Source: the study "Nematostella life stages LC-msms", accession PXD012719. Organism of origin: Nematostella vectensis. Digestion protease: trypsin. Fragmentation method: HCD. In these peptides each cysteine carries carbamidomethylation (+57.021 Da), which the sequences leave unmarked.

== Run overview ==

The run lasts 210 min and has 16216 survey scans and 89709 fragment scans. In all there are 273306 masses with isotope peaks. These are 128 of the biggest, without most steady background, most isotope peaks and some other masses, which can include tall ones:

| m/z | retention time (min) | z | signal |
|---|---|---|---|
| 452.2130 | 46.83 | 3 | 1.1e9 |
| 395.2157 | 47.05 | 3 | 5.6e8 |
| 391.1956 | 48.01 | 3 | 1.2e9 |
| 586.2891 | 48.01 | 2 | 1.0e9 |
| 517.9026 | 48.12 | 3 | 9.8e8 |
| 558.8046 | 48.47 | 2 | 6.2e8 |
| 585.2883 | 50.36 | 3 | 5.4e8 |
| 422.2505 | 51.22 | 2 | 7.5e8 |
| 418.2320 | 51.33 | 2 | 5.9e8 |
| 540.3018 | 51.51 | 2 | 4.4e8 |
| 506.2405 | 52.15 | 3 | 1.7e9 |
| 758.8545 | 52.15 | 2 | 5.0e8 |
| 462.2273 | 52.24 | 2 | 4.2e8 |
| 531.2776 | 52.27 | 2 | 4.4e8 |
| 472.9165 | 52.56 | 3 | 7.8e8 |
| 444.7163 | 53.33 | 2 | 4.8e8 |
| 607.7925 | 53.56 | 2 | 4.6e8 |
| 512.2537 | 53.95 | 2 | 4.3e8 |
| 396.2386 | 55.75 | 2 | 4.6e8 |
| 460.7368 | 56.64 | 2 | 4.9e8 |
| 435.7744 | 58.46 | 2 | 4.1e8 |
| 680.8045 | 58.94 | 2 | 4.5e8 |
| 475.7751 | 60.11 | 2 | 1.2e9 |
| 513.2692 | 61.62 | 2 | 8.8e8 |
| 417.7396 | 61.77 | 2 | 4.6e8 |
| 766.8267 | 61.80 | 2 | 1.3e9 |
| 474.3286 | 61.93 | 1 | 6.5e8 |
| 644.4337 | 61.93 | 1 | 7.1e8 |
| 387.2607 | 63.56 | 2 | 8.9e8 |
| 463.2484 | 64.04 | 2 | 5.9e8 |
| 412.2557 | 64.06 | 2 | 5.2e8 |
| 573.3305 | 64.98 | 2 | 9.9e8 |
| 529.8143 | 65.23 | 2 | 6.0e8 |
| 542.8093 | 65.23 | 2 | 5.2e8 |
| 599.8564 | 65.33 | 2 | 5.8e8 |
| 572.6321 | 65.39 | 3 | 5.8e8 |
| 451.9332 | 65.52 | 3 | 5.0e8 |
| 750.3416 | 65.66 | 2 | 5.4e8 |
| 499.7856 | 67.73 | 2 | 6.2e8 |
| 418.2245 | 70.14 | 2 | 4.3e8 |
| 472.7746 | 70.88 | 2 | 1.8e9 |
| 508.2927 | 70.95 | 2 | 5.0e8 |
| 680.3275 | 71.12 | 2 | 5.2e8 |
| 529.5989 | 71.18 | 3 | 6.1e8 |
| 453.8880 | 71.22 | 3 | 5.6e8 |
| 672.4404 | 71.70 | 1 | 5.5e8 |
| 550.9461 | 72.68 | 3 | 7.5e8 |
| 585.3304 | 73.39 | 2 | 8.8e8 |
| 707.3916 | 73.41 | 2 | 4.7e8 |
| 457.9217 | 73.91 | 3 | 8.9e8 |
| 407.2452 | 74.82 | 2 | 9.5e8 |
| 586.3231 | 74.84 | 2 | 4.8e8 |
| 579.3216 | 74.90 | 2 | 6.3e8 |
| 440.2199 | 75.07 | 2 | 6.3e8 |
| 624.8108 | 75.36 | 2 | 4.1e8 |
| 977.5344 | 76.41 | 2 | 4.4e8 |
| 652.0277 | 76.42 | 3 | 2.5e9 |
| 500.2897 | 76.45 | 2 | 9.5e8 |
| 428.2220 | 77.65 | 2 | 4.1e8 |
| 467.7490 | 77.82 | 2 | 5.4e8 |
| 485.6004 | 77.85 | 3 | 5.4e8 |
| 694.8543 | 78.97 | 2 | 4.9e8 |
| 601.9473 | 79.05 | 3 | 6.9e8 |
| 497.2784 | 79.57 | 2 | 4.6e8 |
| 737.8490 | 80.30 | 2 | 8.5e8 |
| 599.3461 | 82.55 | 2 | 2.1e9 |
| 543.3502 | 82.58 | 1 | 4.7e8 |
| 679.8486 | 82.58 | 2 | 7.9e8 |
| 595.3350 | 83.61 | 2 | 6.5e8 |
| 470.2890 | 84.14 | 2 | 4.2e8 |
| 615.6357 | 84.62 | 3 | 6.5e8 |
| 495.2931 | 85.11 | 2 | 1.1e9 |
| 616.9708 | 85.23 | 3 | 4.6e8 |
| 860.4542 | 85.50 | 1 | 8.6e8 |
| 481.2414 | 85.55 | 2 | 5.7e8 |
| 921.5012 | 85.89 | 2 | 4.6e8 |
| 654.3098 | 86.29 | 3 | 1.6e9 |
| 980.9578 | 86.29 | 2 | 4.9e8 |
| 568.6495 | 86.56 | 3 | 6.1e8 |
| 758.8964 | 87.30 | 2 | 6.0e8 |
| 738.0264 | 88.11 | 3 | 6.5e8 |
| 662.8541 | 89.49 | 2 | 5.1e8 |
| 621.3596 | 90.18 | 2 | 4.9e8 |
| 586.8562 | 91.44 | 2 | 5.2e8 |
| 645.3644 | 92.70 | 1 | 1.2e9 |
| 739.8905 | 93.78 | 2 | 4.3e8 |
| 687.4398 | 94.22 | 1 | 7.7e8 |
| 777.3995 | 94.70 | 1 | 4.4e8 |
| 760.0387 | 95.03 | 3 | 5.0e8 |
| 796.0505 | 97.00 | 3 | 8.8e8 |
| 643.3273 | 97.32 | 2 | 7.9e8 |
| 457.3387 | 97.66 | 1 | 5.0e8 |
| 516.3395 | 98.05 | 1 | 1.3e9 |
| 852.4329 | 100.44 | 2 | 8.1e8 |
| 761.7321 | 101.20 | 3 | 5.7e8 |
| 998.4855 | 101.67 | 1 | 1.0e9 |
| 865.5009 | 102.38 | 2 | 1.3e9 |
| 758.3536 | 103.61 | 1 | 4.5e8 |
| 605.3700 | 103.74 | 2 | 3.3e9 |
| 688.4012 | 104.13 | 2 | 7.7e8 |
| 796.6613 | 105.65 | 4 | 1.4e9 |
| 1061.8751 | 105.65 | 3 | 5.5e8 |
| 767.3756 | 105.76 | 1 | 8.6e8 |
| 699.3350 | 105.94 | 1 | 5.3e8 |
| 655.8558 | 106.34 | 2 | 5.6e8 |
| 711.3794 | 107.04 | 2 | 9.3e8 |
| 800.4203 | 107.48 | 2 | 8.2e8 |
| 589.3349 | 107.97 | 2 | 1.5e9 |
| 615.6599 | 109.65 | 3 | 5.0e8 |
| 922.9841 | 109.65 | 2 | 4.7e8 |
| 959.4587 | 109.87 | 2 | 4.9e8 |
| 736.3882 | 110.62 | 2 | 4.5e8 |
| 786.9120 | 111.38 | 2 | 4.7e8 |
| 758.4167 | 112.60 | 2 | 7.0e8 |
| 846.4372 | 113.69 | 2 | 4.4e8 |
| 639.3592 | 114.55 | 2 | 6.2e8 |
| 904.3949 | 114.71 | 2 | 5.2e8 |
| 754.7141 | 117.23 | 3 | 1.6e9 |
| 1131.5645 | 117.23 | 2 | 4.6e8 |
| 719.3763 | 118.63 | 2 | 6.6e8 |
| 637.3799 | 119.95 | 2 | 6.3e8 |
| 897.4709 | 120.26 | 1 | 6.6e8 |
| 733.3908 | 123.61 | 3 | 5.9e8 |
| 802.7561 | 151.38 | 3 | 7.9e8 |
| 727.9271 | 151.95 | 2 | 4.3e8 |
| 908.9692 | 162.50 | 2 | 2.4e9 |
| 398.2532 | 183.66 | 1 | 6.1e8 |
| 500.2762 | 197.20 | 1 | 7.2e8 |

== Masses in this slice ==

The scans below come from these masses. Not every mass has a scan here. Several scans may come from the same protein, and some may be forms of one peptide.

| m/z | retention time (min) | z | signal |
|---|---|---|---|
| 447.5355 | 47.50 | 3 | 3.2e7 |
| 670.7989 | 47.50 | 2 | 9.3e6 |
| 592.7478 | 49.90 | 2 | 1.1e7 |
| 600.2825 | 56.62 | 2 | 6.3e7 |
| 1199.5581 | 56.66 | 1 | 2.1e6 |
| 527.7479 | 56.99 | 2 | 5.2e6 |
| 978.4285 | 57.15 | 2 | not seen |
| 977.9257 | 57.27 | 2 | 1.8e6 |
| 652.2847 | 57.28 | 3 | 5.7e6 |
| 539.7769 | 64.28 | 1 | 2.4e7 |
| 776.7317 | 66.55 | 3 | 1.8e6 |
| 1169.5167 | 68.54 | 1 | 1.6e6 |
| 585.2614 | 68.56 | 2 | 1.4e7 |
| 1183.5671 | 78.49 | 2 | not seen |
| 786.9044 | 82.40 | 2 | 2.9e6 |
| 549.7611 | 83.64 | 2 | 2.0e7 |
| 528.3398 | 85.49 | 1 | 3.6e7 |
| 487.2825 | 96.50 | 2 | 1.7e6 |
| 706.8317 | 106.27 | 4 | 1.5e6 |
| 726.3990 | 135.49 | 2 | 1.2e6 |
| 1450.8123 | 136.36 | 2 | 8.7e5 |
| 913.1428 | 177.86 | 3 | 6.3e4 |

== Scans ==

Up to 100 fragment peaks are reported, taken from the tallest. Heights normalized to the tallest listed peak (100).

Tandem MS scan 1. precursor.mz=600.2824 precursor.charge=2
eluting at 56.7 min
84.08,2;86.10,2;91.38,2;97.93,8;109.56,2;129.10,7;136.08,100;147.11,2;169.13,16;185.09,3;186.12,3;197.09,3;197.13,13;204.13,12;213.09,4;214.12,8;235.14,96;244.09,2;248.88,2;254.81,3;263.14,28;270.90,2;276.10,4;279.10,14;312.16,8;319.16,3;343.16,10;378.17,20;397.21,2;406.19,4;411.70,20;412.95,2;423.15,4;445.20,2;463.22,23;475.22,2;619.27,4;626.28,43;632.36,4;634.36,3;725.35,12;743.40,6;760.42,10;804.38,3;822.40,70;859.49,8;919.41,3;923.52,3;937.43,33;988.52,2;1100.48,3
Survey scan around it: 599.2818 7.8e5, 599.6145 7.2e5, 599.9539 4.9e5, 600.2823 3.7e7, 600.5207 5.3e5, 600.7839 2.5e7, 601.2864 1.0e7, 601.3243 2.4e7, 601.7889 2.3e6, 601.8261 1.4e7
Peak identities:
147.11 y1
204.13 y2
319.16 y3
406.19 y4
463.22 y5
626.28 y6
725.35 y7
822.40 y8
411.70 y8++
937.43 y9
263.14 b2
378.17 b3
475.22 b4
129.10 y1-H2O
186.12 y2-H2O
445.20 y5-H2O
804.38 y8-H2O
235.14 a2
169.13 internal PV-CO
185.09 internal DP-CO
197.13 internal PV
213.09 internal DP
279.10 internal YD
312.16 internal DPV
423.15 internal YGSD
619.27 internal PVYGSD
84.08 imm. K-NH3
136.08 imm. Y
Ranking: {"VYDPVYGSDGK": 0.99}

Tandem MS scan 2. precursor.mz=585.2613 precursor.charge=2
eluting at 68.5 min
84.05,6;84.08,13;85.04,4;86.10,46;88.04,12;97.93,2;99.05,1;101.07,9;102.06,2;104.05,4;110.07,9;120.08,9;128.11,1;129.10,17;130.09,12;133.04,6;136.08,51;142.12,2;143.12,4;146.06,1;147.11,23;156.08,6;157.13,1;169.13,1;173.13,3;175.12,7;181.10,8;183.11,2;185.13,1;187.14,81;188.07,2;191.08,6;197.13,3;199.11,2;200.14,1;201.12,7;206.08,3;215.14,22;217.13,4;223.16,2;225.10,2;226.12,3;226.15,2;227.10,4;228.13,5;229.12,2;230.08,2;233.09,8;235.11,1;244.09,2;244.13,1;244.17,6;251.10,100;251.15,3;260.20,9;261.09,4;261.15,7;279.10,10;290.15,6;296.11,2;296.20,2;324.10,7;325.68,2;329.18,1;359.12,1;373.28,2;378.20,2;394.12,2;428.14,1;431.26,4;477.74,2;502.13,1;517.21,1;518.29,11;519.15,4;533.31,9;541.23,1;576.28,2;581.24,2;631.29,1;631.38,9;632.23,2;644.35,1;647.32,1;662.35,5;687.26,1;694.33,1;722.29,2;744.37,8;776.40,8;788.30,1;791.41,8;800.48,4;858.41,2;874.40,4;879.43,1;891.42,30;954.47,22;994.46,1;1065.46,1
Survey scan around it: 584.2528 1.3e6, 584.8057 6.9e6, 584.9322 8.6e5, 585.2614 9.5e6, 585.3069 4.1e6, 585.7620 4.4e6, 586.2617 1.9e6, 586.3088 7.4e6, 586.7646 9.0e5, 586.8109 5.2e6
Peak identities:
147.11 y1
260.20 y2
373.28 y3
533.31 y4
662.35 y5
776.40 y6
891.42 y7
279.10 b2
394.12 b3
129.10 y1-H2O
130.09 y1-NH3
644.35 y5-H2O
874.40 y7-NH3
261.09 b2-H2O
88.04 a1
251.10 a2
230.08 internal DN
244.09 internal NE
359.12 internal DNE
517.21 internal NECL
519.15 internal DNEC
84.05 imm. E-H2O
84.08 imm. K-NH3
86.10 imm. L/I
102.06 imm. E
133.04 imm. C(cam)
136.08 imm. Y
Ranking: {"DYDNECLLK": 0.99}

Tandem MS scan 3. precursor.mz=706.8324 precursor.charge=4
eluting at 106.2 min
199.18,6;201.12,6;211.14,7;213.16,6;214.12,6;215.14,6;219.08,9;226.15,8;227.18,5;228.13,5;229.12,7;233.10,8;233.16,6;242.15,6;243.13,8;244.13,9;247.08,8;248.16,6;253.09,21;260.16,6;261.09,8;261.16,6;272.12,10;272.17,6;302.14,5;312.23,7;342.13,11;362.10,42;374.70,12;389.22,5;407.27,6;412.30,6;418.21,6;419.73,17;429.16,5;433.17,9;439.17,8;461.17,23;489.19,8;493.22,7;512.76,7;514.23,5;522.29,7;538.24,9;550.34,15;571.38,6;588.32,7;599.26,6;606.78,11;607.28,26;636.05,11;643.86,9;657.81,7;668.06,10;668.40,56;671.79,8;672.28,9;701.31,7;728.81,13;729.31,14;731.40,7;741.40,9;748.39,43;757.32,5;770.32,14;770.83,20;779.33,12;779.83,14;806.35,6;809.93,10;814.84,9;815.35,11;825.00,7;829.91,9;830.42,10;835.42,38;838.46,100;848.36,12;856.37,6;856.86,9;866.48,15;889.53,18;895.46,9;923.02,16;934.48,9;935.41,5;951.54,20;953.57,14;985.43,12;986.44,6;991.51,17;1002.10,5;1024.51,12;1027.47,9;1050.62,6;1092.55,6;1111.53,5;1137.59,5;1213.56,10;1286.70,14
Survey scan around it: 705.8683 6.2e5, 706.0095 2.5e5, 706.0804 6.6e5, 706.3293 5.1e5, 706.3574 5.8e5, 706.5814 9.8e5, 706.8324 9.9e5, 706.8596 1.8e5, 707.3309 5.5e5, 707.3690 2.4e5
Peak identities:
407.27 y3
522.29 y4
748.39 y6
374.70 y6++
835.42 y7
418.21 y7++
934.48 y8
991.51 y9
1092.55 y10
253.09 b2
439.17 b3
538.24 b4
701.31 b5
848.36 b6
985.43 b7
493.22 b7++
671.79 b10++
728.81 b11++
779.33 b12++
814.84 b13++
770.32 b12-H2O++
770.83 b12-NH3++
856.37 b14-H2O++
856.86 b14-NH3++
935.41 b16-H2O++
244.13 internal GVS
342.13 internal PED
429.16 internal SPED
729.31 b11++ M+1
779.83 b12++ M+1
815.35 b13++ M+1
Ranking: {"HDWVYFHPMENTATTGVSPEDFIK isolated at M+3": 0.99}

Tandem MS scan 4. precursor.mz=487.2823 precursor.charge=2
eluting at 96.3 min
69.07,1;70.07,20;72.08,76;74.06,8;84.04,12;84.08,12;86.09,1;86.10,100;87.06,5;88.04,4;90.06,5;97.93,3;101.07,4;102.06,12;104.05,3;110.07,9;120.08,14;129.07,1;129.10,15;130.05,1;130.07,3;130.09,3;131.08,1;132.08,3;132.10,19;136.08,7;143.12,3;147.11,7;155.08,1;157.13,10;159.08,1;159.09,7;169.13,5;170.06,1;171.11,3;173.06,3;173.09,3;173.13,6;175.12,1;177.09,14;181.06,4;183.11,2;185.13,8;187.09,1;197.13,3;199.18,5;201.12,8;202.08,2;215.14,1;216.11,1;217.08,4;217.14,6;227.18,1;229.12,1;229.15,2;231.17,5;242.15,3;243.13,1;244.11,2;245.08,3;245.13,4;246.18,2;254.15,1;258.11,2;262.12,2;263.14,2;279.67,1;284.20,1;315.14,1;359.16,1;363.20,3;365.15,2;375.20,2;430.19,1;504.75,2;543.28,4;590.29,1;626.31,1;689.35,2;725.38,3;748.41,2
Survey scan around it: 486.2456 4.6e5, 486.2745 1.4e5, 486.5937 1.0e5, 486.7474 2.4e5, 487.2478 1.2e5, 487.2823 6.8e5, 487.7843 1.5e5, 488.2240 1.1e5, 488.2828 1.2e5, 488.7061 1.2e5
Peak identities: nothing assigned
Ranking: no confident match

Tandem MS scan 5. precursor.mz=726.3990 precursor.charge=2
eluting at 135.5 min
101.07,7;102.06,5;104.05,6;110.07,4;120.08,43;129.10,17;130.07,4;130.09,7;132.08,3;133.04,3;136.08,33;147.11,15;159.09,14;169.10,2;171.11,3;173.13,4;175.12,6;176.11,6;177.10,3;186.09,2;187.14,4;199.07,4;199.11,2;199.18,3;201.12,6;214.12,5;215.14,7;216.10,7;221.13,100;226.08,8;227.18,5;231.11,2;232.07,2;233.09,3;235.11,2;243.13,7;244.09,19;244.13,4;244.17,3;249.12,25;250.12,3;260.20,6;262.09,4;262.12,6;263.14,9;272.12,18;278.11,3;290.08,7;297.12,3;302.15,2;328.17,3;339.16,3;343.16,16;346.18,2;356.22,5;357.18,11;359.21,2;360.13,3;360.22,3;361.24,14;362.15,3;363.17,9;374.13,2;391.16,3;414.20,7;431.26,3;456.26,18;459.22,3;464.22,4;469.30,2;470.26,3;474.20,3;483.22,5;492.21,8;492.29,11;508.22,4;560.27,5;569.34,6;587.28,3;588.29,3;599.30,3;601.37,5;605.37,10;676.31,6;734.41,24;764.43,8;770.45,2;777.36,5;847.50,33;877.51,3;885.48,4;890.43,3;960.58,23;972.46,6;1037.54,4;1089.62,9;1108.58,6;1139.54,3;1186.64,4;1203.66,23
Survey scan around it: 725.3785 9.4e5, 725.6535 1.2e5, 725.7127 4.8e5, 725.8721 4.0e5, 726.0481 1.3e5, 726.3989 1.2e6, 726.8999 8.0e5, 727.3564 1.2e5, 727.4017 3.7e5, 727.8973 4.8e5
Peak identities:
147.11 y1
260.20 y2
361.24 y3
492.29 y4
605.37 y5
734.41 y6
847.50 y7
960.58 y8
1089.62 y9
1203.66 y10
249.12 b2
363.17 b3
492.21 b4
129.10 y1-H2O
130.09 y1-NH3
1186.64 y10-NH3
231.11 b2-H2O
474.20 b4-H2O
587.28 b5-H2O
221.13 a2
187.14 internal TL-CO
199.18 internal LI-CO
215.14 internal TL
216.10 internal NE-CO
226.08 internal NE-H2O
227.18 internal LI
233.09 internal MT
243.13 internal EL
244.09 internal NE
262.12 internal FN
328.17 internal LMT-H2O
339.16 internal NEL-H2O
346.18 internal LMT
356.22 internal ELI
357.18 internal NEL
391.16 internal FNE
469.30 internal LIEL
470.26 internal NELI
102.06 imm. E
104.05 imm. M
120.08 imm. F
Ranking: {"TFNELIELMTLK": 0.90}

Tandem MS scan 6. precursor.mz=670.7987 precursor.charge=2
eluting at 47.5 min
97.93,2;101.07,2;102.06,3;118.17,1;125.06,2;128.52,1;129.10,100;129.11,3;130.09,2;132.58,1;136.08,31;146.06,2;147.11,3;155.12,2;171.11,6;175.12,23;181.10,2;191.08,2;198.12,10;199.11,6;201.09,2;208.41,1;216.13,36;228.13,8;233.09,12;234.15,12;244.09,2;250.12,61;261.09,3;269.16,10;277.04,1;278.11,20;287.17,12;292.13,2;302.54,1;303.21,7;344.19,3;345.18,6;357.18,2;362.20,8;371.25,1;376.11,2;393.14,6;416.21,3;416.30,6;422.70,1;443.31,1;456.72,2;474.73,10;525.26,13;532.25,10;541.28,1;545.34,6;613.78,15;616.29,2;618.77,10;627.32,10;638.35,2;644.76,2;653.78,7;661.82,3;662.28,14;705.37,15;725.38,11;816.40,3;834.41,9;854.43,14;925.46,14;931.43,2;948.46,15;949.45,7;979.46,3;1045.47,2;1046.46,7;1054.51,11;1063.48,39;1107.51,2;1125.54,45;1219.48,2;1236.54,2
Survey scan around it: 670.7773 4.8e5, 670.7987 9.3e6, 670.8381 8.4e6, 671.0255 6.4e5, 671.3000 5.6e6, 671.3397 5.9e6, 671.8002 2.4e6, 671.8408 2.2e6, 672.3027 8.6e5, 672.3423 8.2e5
Peak identities:
175.12 y1
303.21 y2
416.30 y3
545.34 y4
705.37 y5
834.41 y6
948.46 y7
474.73 y7++
1063.48 y8
532.25 y8++
613.78 y9++
278.11 b2
393.14 b3
816.40 y6-H2O
931.43 y7-NH3
1045.47 y8-H2O
1046.46 y8-NH3
261.09 b2-NH3
376.11 b3-NH3
250.12 a2
662.28 precursor-NH3++
244.09 internal NE
102.06 imm. E
129.11 imm. R
136.08 imm. Y
Ranking: {"NYDNECELKR": 0.99}
Probable second peptide in the scan: SKAEAESLYQSK, 2+, precursor 670.84. Ions: y1 147.11, b2 216.13, y2 234.15, b3 287.17, y3 362.20, b4 416.21, y4 525.26, b6 616.29, y5 638.35, y6 725.38, y7 854.43, y8 925.46, y9 1054.51, y10 1125.54

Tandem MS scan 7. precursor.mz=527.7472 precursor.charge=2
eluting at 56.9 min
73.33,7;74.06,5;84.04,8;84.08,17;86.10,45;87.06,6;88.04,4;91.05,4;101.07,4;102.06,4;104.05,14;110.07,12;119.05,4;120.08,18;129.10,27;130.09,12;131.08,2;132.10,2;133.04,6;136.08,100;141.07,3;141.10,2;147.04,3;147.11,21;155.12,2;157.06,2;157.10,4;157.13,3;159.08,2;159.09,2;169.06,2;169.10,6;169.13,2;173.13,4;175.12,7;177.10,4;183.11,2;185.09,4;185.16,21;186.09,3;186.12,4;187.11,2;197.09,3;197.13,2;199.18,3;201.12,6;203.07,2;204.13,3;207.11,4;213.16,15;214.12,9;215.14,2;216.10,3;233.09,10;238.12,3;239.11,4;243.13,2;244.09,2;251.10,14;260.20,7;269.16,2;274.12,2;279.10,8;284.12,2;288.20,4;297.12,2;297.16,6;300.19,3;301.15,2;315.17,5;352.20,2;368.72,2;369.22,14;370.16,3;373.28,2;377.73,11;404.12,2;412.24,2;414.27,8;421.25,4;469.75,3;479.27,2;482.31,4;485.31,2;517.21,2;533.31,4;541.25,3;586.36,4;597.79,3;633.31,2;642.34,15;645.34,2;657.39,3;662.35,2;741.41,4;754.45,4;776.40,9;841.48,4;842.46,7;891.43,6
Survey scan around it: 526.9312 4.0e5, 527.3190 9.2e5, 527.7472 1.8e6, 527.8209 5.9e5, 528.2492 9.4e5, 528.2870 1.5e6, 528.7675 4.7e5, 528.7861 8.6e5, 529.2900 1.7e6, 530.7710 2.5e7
Against scan 2, the neutral mass is about 115.03 Da lighter. Shared peaks include that scan's y1, y2, y3, y4, y5, y6 and y7. Moved by the same mass: scan 2's b3 to 279.10 (b2 here).
Peak identities:
147.11 y1
260.20 y2
373.28 y3
533.31 y4
662.35 y5
776.40 y6
891.43 y7
279.10 b2
129.10 y1-H2O
130.09 y1-NH3
251.10 a2
404.12 internal NEC
517.21 internal NECL
84.04 imm. E-H2O
84.08 imm. K-NH3
86.10 imm. L/I
87.06 imm. N
88.04 imm. D
102.06 imm. E
133.04 imm. C(cam)
136.08 imm. Y
Ranking: {"YDNECLLK": 0.98}

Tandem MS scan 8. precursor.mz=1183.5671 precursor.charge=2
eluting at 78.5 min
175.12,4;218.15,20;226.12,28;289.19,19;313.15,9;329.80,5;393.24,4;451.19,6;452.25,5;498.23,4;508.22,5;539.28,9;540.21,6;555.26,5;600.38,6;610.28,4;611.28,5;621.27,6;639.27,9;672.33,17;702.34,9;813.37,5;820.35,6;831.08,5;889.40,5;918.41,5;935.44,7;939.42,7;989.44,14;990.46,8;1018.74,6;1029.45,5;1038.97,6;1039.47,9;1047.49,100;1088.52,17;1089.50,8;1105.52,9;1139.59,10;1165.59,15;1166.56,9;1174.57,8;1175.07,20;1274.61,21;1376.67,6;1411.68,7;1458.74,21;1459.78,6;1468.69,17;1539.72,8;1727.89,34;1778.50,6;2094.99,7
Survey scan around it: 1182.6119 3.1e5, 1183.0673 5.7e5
Peak identities:
218.15 y2
289.19 y3
452.25 y4
539.28 y5
702.34 y6
918.41 y8
1088.52 y10
1274.61 y11
1411.68 y12
1468.69 y13
1539.72 y14
1047.49 y20++
1376.67 b14
1038.97 b20++
813.37 y7-H2O
226.12 internal PQ
313.15 internal PQS
1039.47 b20++ M+1
Ranking: {"SAIPQSGNAAGHWVASEYSYAAK isolated at M+1": 0.99}

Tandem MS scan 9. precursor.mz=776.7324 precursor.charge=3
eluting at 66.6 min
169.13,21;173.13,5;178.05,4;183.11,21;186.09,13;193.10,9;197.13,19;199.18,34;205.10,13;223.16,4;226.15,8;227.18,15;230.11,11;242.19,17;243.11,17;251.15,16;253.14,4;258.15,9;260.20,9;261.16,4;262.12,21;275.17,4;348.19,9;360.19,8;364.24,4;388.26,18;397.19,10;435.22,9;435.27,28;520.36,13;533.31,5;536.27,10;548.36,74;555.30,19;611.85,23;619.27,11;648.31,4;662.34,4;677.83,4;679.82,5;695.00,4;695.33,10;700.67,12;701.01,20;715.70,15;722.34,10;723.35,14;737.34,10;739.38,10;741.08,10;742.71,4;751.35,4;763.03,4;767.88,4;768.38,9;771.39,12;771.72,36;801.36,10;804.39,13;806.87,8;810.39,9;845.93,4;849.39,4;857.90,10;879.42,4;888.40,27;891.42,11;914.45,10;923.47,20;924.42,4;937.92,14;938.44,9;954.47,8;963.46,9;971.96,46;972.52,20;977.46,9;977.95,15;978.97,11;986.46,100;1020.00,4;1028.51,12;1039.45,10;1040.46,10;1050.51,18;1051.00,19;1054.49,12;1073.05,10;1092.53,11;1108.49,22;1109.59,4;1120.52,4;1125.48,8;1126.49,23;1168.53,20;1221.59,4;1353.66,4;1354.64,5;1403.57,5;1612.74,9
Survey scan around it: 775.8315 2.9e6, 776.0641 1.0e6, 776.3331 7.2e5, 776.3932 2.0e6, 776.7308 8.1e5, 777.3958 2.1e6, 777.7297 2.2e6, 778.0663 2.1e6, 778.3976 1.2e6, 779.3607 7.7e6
Peak identities:
260.20 y2
533.31 y4
891.42 y7
1054.49 y8
1168.53 y9
1353.66 y11
1612.74 y14
806.87 y14++
888.40 y15++
937.92 y16++
986.46 y17++
1050.51 y18++
700.67 y18+++
227.18 b2
977.46 b17++
242.19 y2-H2O
977.95 y17-NH3++
169.13 b3-H2O++
199.18 a2
360.19 internal PVY
619.27 internal PVYGSD
701.01 y18+++ M+1
Ranking: {"ILKPVYGSDGKNYDNECLLK isolated at M+2": 0.99}

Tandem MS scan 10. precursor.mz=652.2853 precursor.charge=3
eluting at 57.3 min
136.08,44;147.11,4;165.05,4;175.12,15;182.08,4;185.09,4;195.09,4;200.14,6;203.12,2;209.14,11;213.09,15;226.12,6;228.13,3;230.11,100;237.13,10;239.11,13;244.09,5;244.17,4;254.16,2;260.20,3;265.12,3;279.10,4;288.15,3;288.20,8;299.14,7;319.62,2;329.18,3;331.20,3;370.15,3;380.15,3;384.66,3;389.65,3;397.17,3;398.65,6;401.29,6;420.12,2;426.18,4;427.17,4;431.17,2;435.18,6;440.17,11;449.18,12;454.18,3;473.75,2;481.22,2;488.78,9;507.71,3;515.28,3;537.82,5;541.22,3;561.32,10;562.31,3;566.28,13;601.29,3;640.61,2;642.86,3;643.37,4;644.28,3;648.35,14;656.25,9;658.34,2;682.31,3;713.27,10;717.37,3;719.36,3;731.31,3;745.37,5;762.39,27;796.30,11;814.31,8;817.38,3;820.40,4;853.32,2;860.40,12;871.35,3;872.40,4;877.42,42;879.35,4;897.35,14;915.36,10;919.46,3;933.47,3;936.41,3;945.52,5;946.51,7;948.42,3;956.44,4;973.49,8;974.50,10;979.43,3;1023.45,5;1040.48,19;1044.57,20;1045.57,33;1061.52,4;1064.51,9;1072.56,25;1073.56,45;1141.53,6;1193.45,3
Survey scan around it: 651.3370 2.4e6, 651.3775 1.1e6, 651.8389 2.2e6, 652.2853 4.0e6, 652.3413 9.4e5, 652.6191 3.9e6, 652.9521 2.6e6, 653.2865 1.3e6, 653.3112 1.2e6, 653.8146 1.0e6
Peak identities:
175.12 y1
288.20 y2
401.29 y3
561.32 y4
648.35 y5
762.39 y6
877.42 y7
1040.48 y8
1141.53 y9
237.13 b2
397.17 b3
454.18 b4
541.22 b5
656.25 b6
713.27 b7
814.31 b8
915.36 b9
1193.45 b11
745.37 y6-NH3
860.40 y7-NH3
1023.45 y8-NH3
319.62 b6-H2O++
796.30 b8-H2O
398.65 b8-H2O++
897.35 b9-H2O
449.18 b9-H2O++
209.14 a2
380.15 internal TYD
420.12 internal CGSD
136.08 imm. Y
Ranking: {"HVCGSDGTTYDNSCLLR": 0.99}

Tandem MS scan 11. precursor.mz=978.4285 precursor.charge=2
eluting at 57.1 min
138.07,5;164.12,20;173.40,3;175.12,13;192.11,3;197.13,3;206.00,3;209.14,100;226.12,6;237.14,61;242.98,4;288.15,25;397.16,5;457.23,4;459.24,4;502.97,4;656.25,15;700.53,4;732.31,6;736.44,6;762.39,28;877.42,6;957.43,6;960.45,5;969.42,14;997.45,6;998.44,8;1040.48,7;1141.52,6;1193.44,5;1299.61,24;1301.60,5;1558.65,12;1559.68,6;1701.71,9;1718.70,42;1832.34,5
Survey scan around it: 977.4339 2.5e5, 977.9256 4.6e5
Peak identities:
175.12 y1
762.39 y6
877.42 y7
1040.48 y8
1141.52 y9
1299.61 y11
1558.65 y14
1718.70 y15
237.14 b2
397.16 b3
656.25 b6
1193.44 b11
1701.71 y15-NH3
209.14 a2
969.42 precursor-NH3++
Ranking: {"HVCGSDGTTYDNSCLLR isolated at M+1": 0.99}

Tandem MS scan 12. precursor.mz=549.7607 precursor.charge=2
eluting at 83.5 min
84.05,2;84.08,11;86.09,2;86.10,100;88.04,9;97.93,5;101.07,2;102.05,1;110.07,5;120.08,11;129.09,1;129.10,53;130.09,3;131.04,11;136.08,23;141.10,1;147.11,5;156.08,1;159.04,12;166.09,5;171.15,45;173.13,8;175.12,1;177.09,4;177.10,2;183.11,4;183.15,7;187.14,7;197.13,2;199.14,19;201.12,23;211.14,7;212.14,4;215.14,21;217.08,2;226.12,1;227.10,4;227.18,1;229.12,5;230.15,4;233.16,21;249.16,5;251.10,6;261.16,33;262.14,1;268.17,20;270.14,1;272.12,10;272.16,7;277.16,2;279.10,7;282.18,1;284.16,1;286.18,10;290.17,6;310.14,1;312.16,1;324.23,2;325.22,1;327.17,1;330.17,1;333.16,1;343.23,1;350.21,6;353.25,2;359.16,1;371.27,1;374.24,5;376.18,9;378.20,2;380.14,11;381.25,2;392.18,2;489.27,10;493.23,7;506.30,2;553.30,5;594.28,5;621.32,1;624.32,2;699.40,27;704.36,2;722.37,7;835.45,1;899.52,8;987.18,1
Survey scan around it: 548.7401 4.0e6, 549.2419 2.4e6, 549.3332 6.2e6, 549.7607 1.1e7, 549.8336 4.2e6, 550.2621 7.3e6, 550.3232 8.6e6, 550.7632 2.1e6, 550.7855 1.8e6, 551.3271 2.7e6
Peak identities: nothing assigned
Ranking: unidentified

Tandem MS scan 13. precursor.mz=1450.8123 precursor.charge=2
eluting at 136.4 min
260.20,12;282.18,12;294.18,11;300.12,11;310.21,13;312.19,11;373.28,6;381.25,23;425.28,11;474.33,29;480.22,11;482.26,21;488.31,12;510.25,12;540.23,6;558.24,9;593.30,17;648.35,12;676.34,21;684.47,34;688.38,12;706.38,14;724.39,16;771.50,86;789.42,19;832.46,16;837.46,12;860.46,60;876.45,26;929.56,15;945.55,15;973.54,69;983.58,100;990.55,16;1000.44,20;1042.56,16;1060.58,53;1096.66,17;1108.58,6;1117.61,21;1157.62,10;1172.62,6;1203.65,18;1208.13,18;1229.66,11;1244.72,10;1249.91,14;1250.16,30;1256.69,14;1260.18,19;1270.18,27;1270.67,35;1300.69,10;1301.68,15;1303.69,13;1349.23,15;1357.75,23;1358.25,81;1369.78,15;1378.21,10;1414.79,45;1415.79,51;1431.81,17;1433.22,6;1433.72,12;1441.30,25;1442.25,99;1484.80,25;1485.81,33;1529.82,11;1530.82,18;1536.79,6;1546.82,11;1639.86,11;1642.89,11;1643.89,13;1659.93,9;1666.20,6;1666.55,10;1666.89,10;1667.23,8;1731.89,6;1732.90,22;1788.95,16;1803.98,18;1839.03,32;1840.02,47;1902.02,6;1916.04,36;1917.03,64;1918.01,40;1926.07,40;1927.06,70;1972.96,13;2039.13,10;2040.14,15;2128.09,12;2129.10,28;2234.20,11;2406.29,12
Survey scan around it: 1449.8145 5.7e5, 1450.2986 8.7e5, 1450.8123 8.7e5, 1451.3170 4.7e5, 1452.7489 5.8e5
Peak identities:
260.20 y2
373.28 y3
474.33 y4
684.47 y6
771.50 y7
983.58 y9
1096.66 y10
1415.79 y13
1530.82 y14
1643.89 y15
1840.02 y17
1927.06 y18
2040.14 y19
2234.20 y21
1117.61 y21++
2406.29 y23
1203.65 y23++
1260.18 y24++
1358.25 y26++
1414.79 y27++
282.18 b3
381.25 b4
860.46 b9
973.54 b10
1060.58 b11
1157.62 b12
1256.69 b13
1369.78 b14
1484.80 b15
1917.03 b19
2129.10 b21
1108.58 b22++
1300.69 y25-H2O++
1349.23 y26-H2O++
1042.56 b11-H2O
1639.86 b17-NH3
832.46 a9
945.55 a10
1441.30 precursor-H2O++
294.18 internal PIT-H2O
300.12 internal PDS
310.21 internal IPV
312.19 internal PIT
425.28 internal PITL
482.26 internal PVIGD
510.25 internal PDSPI
1485.81 b15 M+1
Ranking: {"AIPVIGDGHISPVIDGN[+0.9840]FLPDSPITLLK isolated at M+1": 0.85, "anything else": 0.15}

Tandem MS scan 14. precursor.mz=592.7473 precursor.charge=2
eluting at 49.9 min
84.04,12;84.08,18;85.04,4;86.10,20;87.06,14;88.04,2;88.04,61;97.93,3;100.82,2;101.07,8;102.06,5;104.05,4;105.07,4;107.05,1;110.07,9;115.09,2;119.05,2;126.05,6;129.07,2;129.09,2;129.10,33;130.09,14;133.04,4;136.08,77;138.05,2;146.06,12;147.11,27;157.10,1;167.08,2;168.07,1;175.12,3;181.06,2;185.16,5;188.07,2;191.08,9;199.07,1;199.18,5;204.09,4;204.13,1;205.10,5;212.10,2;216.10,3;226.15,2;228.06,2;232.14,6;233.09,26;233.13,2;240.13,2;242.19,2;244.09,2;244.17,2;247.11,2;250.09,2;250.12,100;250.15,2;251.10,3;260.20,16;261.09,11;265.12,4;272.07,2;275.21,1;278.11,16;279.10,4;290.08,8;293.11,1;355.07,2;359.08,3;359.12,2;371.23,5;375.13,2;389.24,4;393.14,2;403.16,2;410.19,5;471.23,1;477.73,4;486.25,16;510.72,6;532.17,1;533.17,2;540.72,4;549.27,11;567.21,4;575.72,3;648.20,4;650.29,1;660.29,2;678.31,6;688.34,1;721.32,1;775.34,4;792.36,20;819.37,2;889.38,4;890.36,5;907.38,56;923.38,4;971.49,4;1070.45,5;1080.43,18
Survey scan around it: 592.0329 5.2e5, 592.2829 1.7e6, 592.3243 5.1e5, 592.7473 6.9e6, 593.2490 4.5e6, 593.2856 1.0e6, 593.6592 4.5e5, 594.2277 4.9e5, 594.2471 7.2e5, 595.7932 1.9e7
Relative to scan 6, this peptide measures about 156.10 Da lighter. Recurring here: that scan's b2 and b3. Shifted by that mass: scan 6's y2 to 147.11 (y1 here), y3 to 260.20 (y2 here), y4 to 389.24 (y3 here), y5 to 549.27 (y4 here), y6 to 678.31 (y5 here).
Peak identities:
147.11 y1
260.20 y2
389.24 y3
549.27 y4
678.31 y5
792.36 y6
907.38 y7
1070.45 y8
278.11 b2
393.14 b3
129.10 y1-H2O
130.09 y1-NH3
242.19 y2-H2O
371.23 y3-H2O
660.29 y5-H2O
890.36 y7-NH3
261.09 b2-NH3
375.13 b3-H2O
87.06 a1
250.12 a2
216.10 internal NE-CO
244.09 internal NE
251.10 internal YD-CO
272.07 internal EC-H2O
279.10 internal YD
290.08 internal EC
359.12 internal DNE
403.16 internal CEL
533.17 internal NECE
84.04 imm. E-H2O
84.08 imm. K-NH3
86.10 imm. L/I
88.04 imm. D
102.06 imm. E
133.04 imm. C(cam)
136.08 imm. Y
Ranking: {"NYDNECELK": 0.99}

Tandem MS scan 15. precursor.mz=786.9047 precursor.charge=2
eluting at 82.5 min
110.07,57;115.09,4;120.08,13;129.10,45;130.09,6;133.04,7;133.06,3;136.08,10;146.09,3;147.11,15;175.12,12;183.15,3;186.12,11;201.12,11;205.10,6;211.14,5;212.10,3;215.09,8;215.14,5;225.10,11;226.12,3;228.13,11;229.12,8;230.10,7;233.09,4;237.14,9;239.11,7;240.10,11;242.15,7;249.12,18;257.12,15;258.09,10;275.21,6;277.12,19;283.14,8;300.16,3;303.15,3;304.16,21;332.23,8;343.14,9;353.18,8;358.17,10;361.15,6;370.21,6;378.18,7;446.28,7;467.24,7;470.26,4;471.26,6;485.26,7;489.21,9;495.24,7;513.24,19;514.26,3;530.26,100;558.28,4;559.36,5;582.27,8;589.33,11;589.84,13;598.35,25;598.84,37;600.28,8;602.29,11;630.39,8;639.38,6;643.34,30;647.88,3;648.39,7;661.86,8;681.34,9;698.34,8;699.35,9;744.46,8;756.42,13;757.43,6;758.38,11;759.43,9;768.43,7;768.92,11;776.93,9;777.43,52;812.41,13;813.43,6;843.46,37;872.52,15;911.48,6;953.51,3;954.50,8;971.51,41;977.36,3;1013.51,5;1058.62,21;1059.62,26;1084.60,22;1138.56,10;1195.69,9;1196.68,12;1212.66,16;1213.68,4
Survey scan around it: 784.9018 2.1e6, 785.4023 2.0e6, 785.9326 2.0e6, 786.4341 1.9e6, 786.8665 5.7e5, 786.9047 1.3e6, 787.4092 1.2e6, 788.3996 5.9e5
Peak identities:
175.12 y1
304.16 y2
530.26 y4
643.34 y5
756.42 y6
843.46 y7
971.51 y8
1084.60 y9
1212.66 y10
233.09 b2
361.15 b3
489.21 b4
602.29 b5
953.51 y8-H2O
954.50 y8-NH3
661.86 y11-H2O++
215.09 b2-H2O
343.14 b3-H2O
205.10 a2
358.17 internal TQQ
471.26 internal TQQL
Ranking: {"MTQQLQSIIPEER": 0.99}

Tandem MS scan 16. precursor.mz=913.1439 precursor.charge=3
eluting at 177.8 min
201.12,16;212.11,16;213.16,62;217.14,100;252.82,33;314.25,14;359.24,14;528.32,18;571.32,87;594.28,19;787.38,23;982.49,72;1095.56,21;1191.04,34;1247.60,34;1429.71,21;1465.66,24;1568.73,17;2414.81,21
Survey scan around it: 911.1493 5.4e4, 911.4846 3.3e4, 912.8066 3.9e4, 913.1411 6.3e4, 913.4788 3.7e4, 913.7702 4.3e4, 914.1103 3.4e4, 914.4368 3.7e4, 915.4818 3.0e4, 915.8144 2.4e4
Peak identities:
594.28 y5
982.49 y9
1095.56 y10
787.38 b8
1429.71 b14
Ranking: {"VDVSESGLVIDTVDLVISSITFENGK isolated at M+1": 0.60, "anything else": 0.40}

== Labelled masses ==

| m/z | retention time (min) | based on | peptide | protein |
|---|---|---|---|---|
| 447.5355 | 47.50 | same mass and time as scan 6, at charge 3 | NYDNECELKR | Kazal-like domain-containing protein (A7S7C6) |
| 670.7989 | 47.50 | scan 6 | NYDNECELKR | Kazal-like domain-containing protein (A7S7C6) |
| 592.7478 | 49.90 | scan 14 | NYDNECELK | Kazal-like domain-containing protein (A7S7C6) |
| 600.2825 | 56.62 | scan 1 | VYDPVYGSDGK | Kazal-like domain-containing protein (A7S7C6) |
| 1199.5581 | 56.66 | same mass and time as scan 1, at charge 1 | VYDPVYGSDGK | Kazal-like domain-containing protein (A7S7C6) |
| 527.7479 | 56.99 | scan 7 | YDNECLLK | Kazal-like domain-containing protein (A7S7C6) |
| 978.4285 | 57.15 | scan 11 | HVCGSDGTTYDNSCLLR isolated at M+1 | Kazal-like domain-containing protein (A7S7C6) |
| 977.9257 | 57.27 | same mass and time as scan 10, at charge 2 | HVCGSDGTTYDNSCLLR | Kazal-like domain-containing protein (A7S7C6) |
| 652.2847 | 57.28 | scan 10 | HVCGSDGTTYDNSCLLR | Kazal-like domain-containing protein (A7S7C6) |
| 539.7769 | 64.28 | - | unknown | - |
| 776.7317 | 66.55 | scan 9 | ILKPVYGSDGKNYDNECLLK isolated at M+2 | a variant or close relative of Kazal-like domain-containing protein (A7S7C6) |
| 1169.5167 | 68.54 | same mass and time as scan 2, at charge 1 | DYDNECLLK | Kazal-like domain-containing protein (A7S7C6) |
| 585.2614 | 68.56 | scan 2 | DYDNECLLK | Kazal-like domain-containing protein (A7S7C6) |
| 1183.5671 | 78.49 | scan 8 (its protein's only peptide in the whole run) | SAIPQSGNAAGHWVASEYSYAAK isolated at M+1 | Carboxylic ester hydrolase (A7RN08) (rests on one peptide) |
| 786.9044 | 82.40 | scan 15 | MTQQLQSIIPEER | Peptide-N(4)-(N-acetyl-beta-glucosaminyl)asparagine amidase (A7SSF4) |
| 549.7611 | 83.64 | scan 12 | unknown | - |
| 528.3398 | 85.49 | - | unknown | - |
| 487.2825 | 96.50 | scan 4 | unknown | - |
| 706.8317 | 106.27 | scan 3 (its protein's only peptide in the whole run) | HDWVYFHPMENTATTGVSPEDFIK isolated at M+3 | PrdX deacylase domain-containing protein 1 (A7S7R8) (rests on one peptide) |
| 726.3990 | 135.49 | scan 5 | TFNELIELMTLK | Peptide-N(4)-(N-acetyl-beta-glucosaminyl)asparagine amidase (A7SSF4) |
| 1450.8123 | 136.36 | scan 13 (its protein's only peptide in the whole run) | AIPVIGDGHISPVIDGN[+0.9840]FLPDSPITLLK isolated at M+1 | Carboxylic ester hydrolase (A7RN08) (rests on one peptide) |
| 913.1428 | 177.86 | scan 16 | VDVSESGLVIDTVDLVISSITFENGK isolated at M+1 (uncertain) | Peptide-N(4)-(N-acetyl-beta-glucosaminyl)asparagine amidase (A7SSF4), if the peptide is right |

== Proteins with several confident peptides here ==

- Scans 1, 2, 6, 7, 9, 10, 11 and 14: 7 peptides of Kazal-like domain-containing protein (NEMVEDRAFT_v1g107451, A7S7C6) or of its close relatives.
- Scans 5 and 15: 2 peptides of Peptide-N(4)-(N-acetyl-beta-glucosaminyl)asparagine amidase (NEMVEDRAFT_v1g129845, A7SSF4). These scans cover residues 392-404 and 412-423 of its 636 residues. Scan 16 may belong here too.
- Scans 8 and 13: 2 peptides of Carboxylic ester hydrolase (NEMVEDRAFT_v1g160761, A7RN08). These scans cover residues 230-252 and 287-314 of its 582 residues.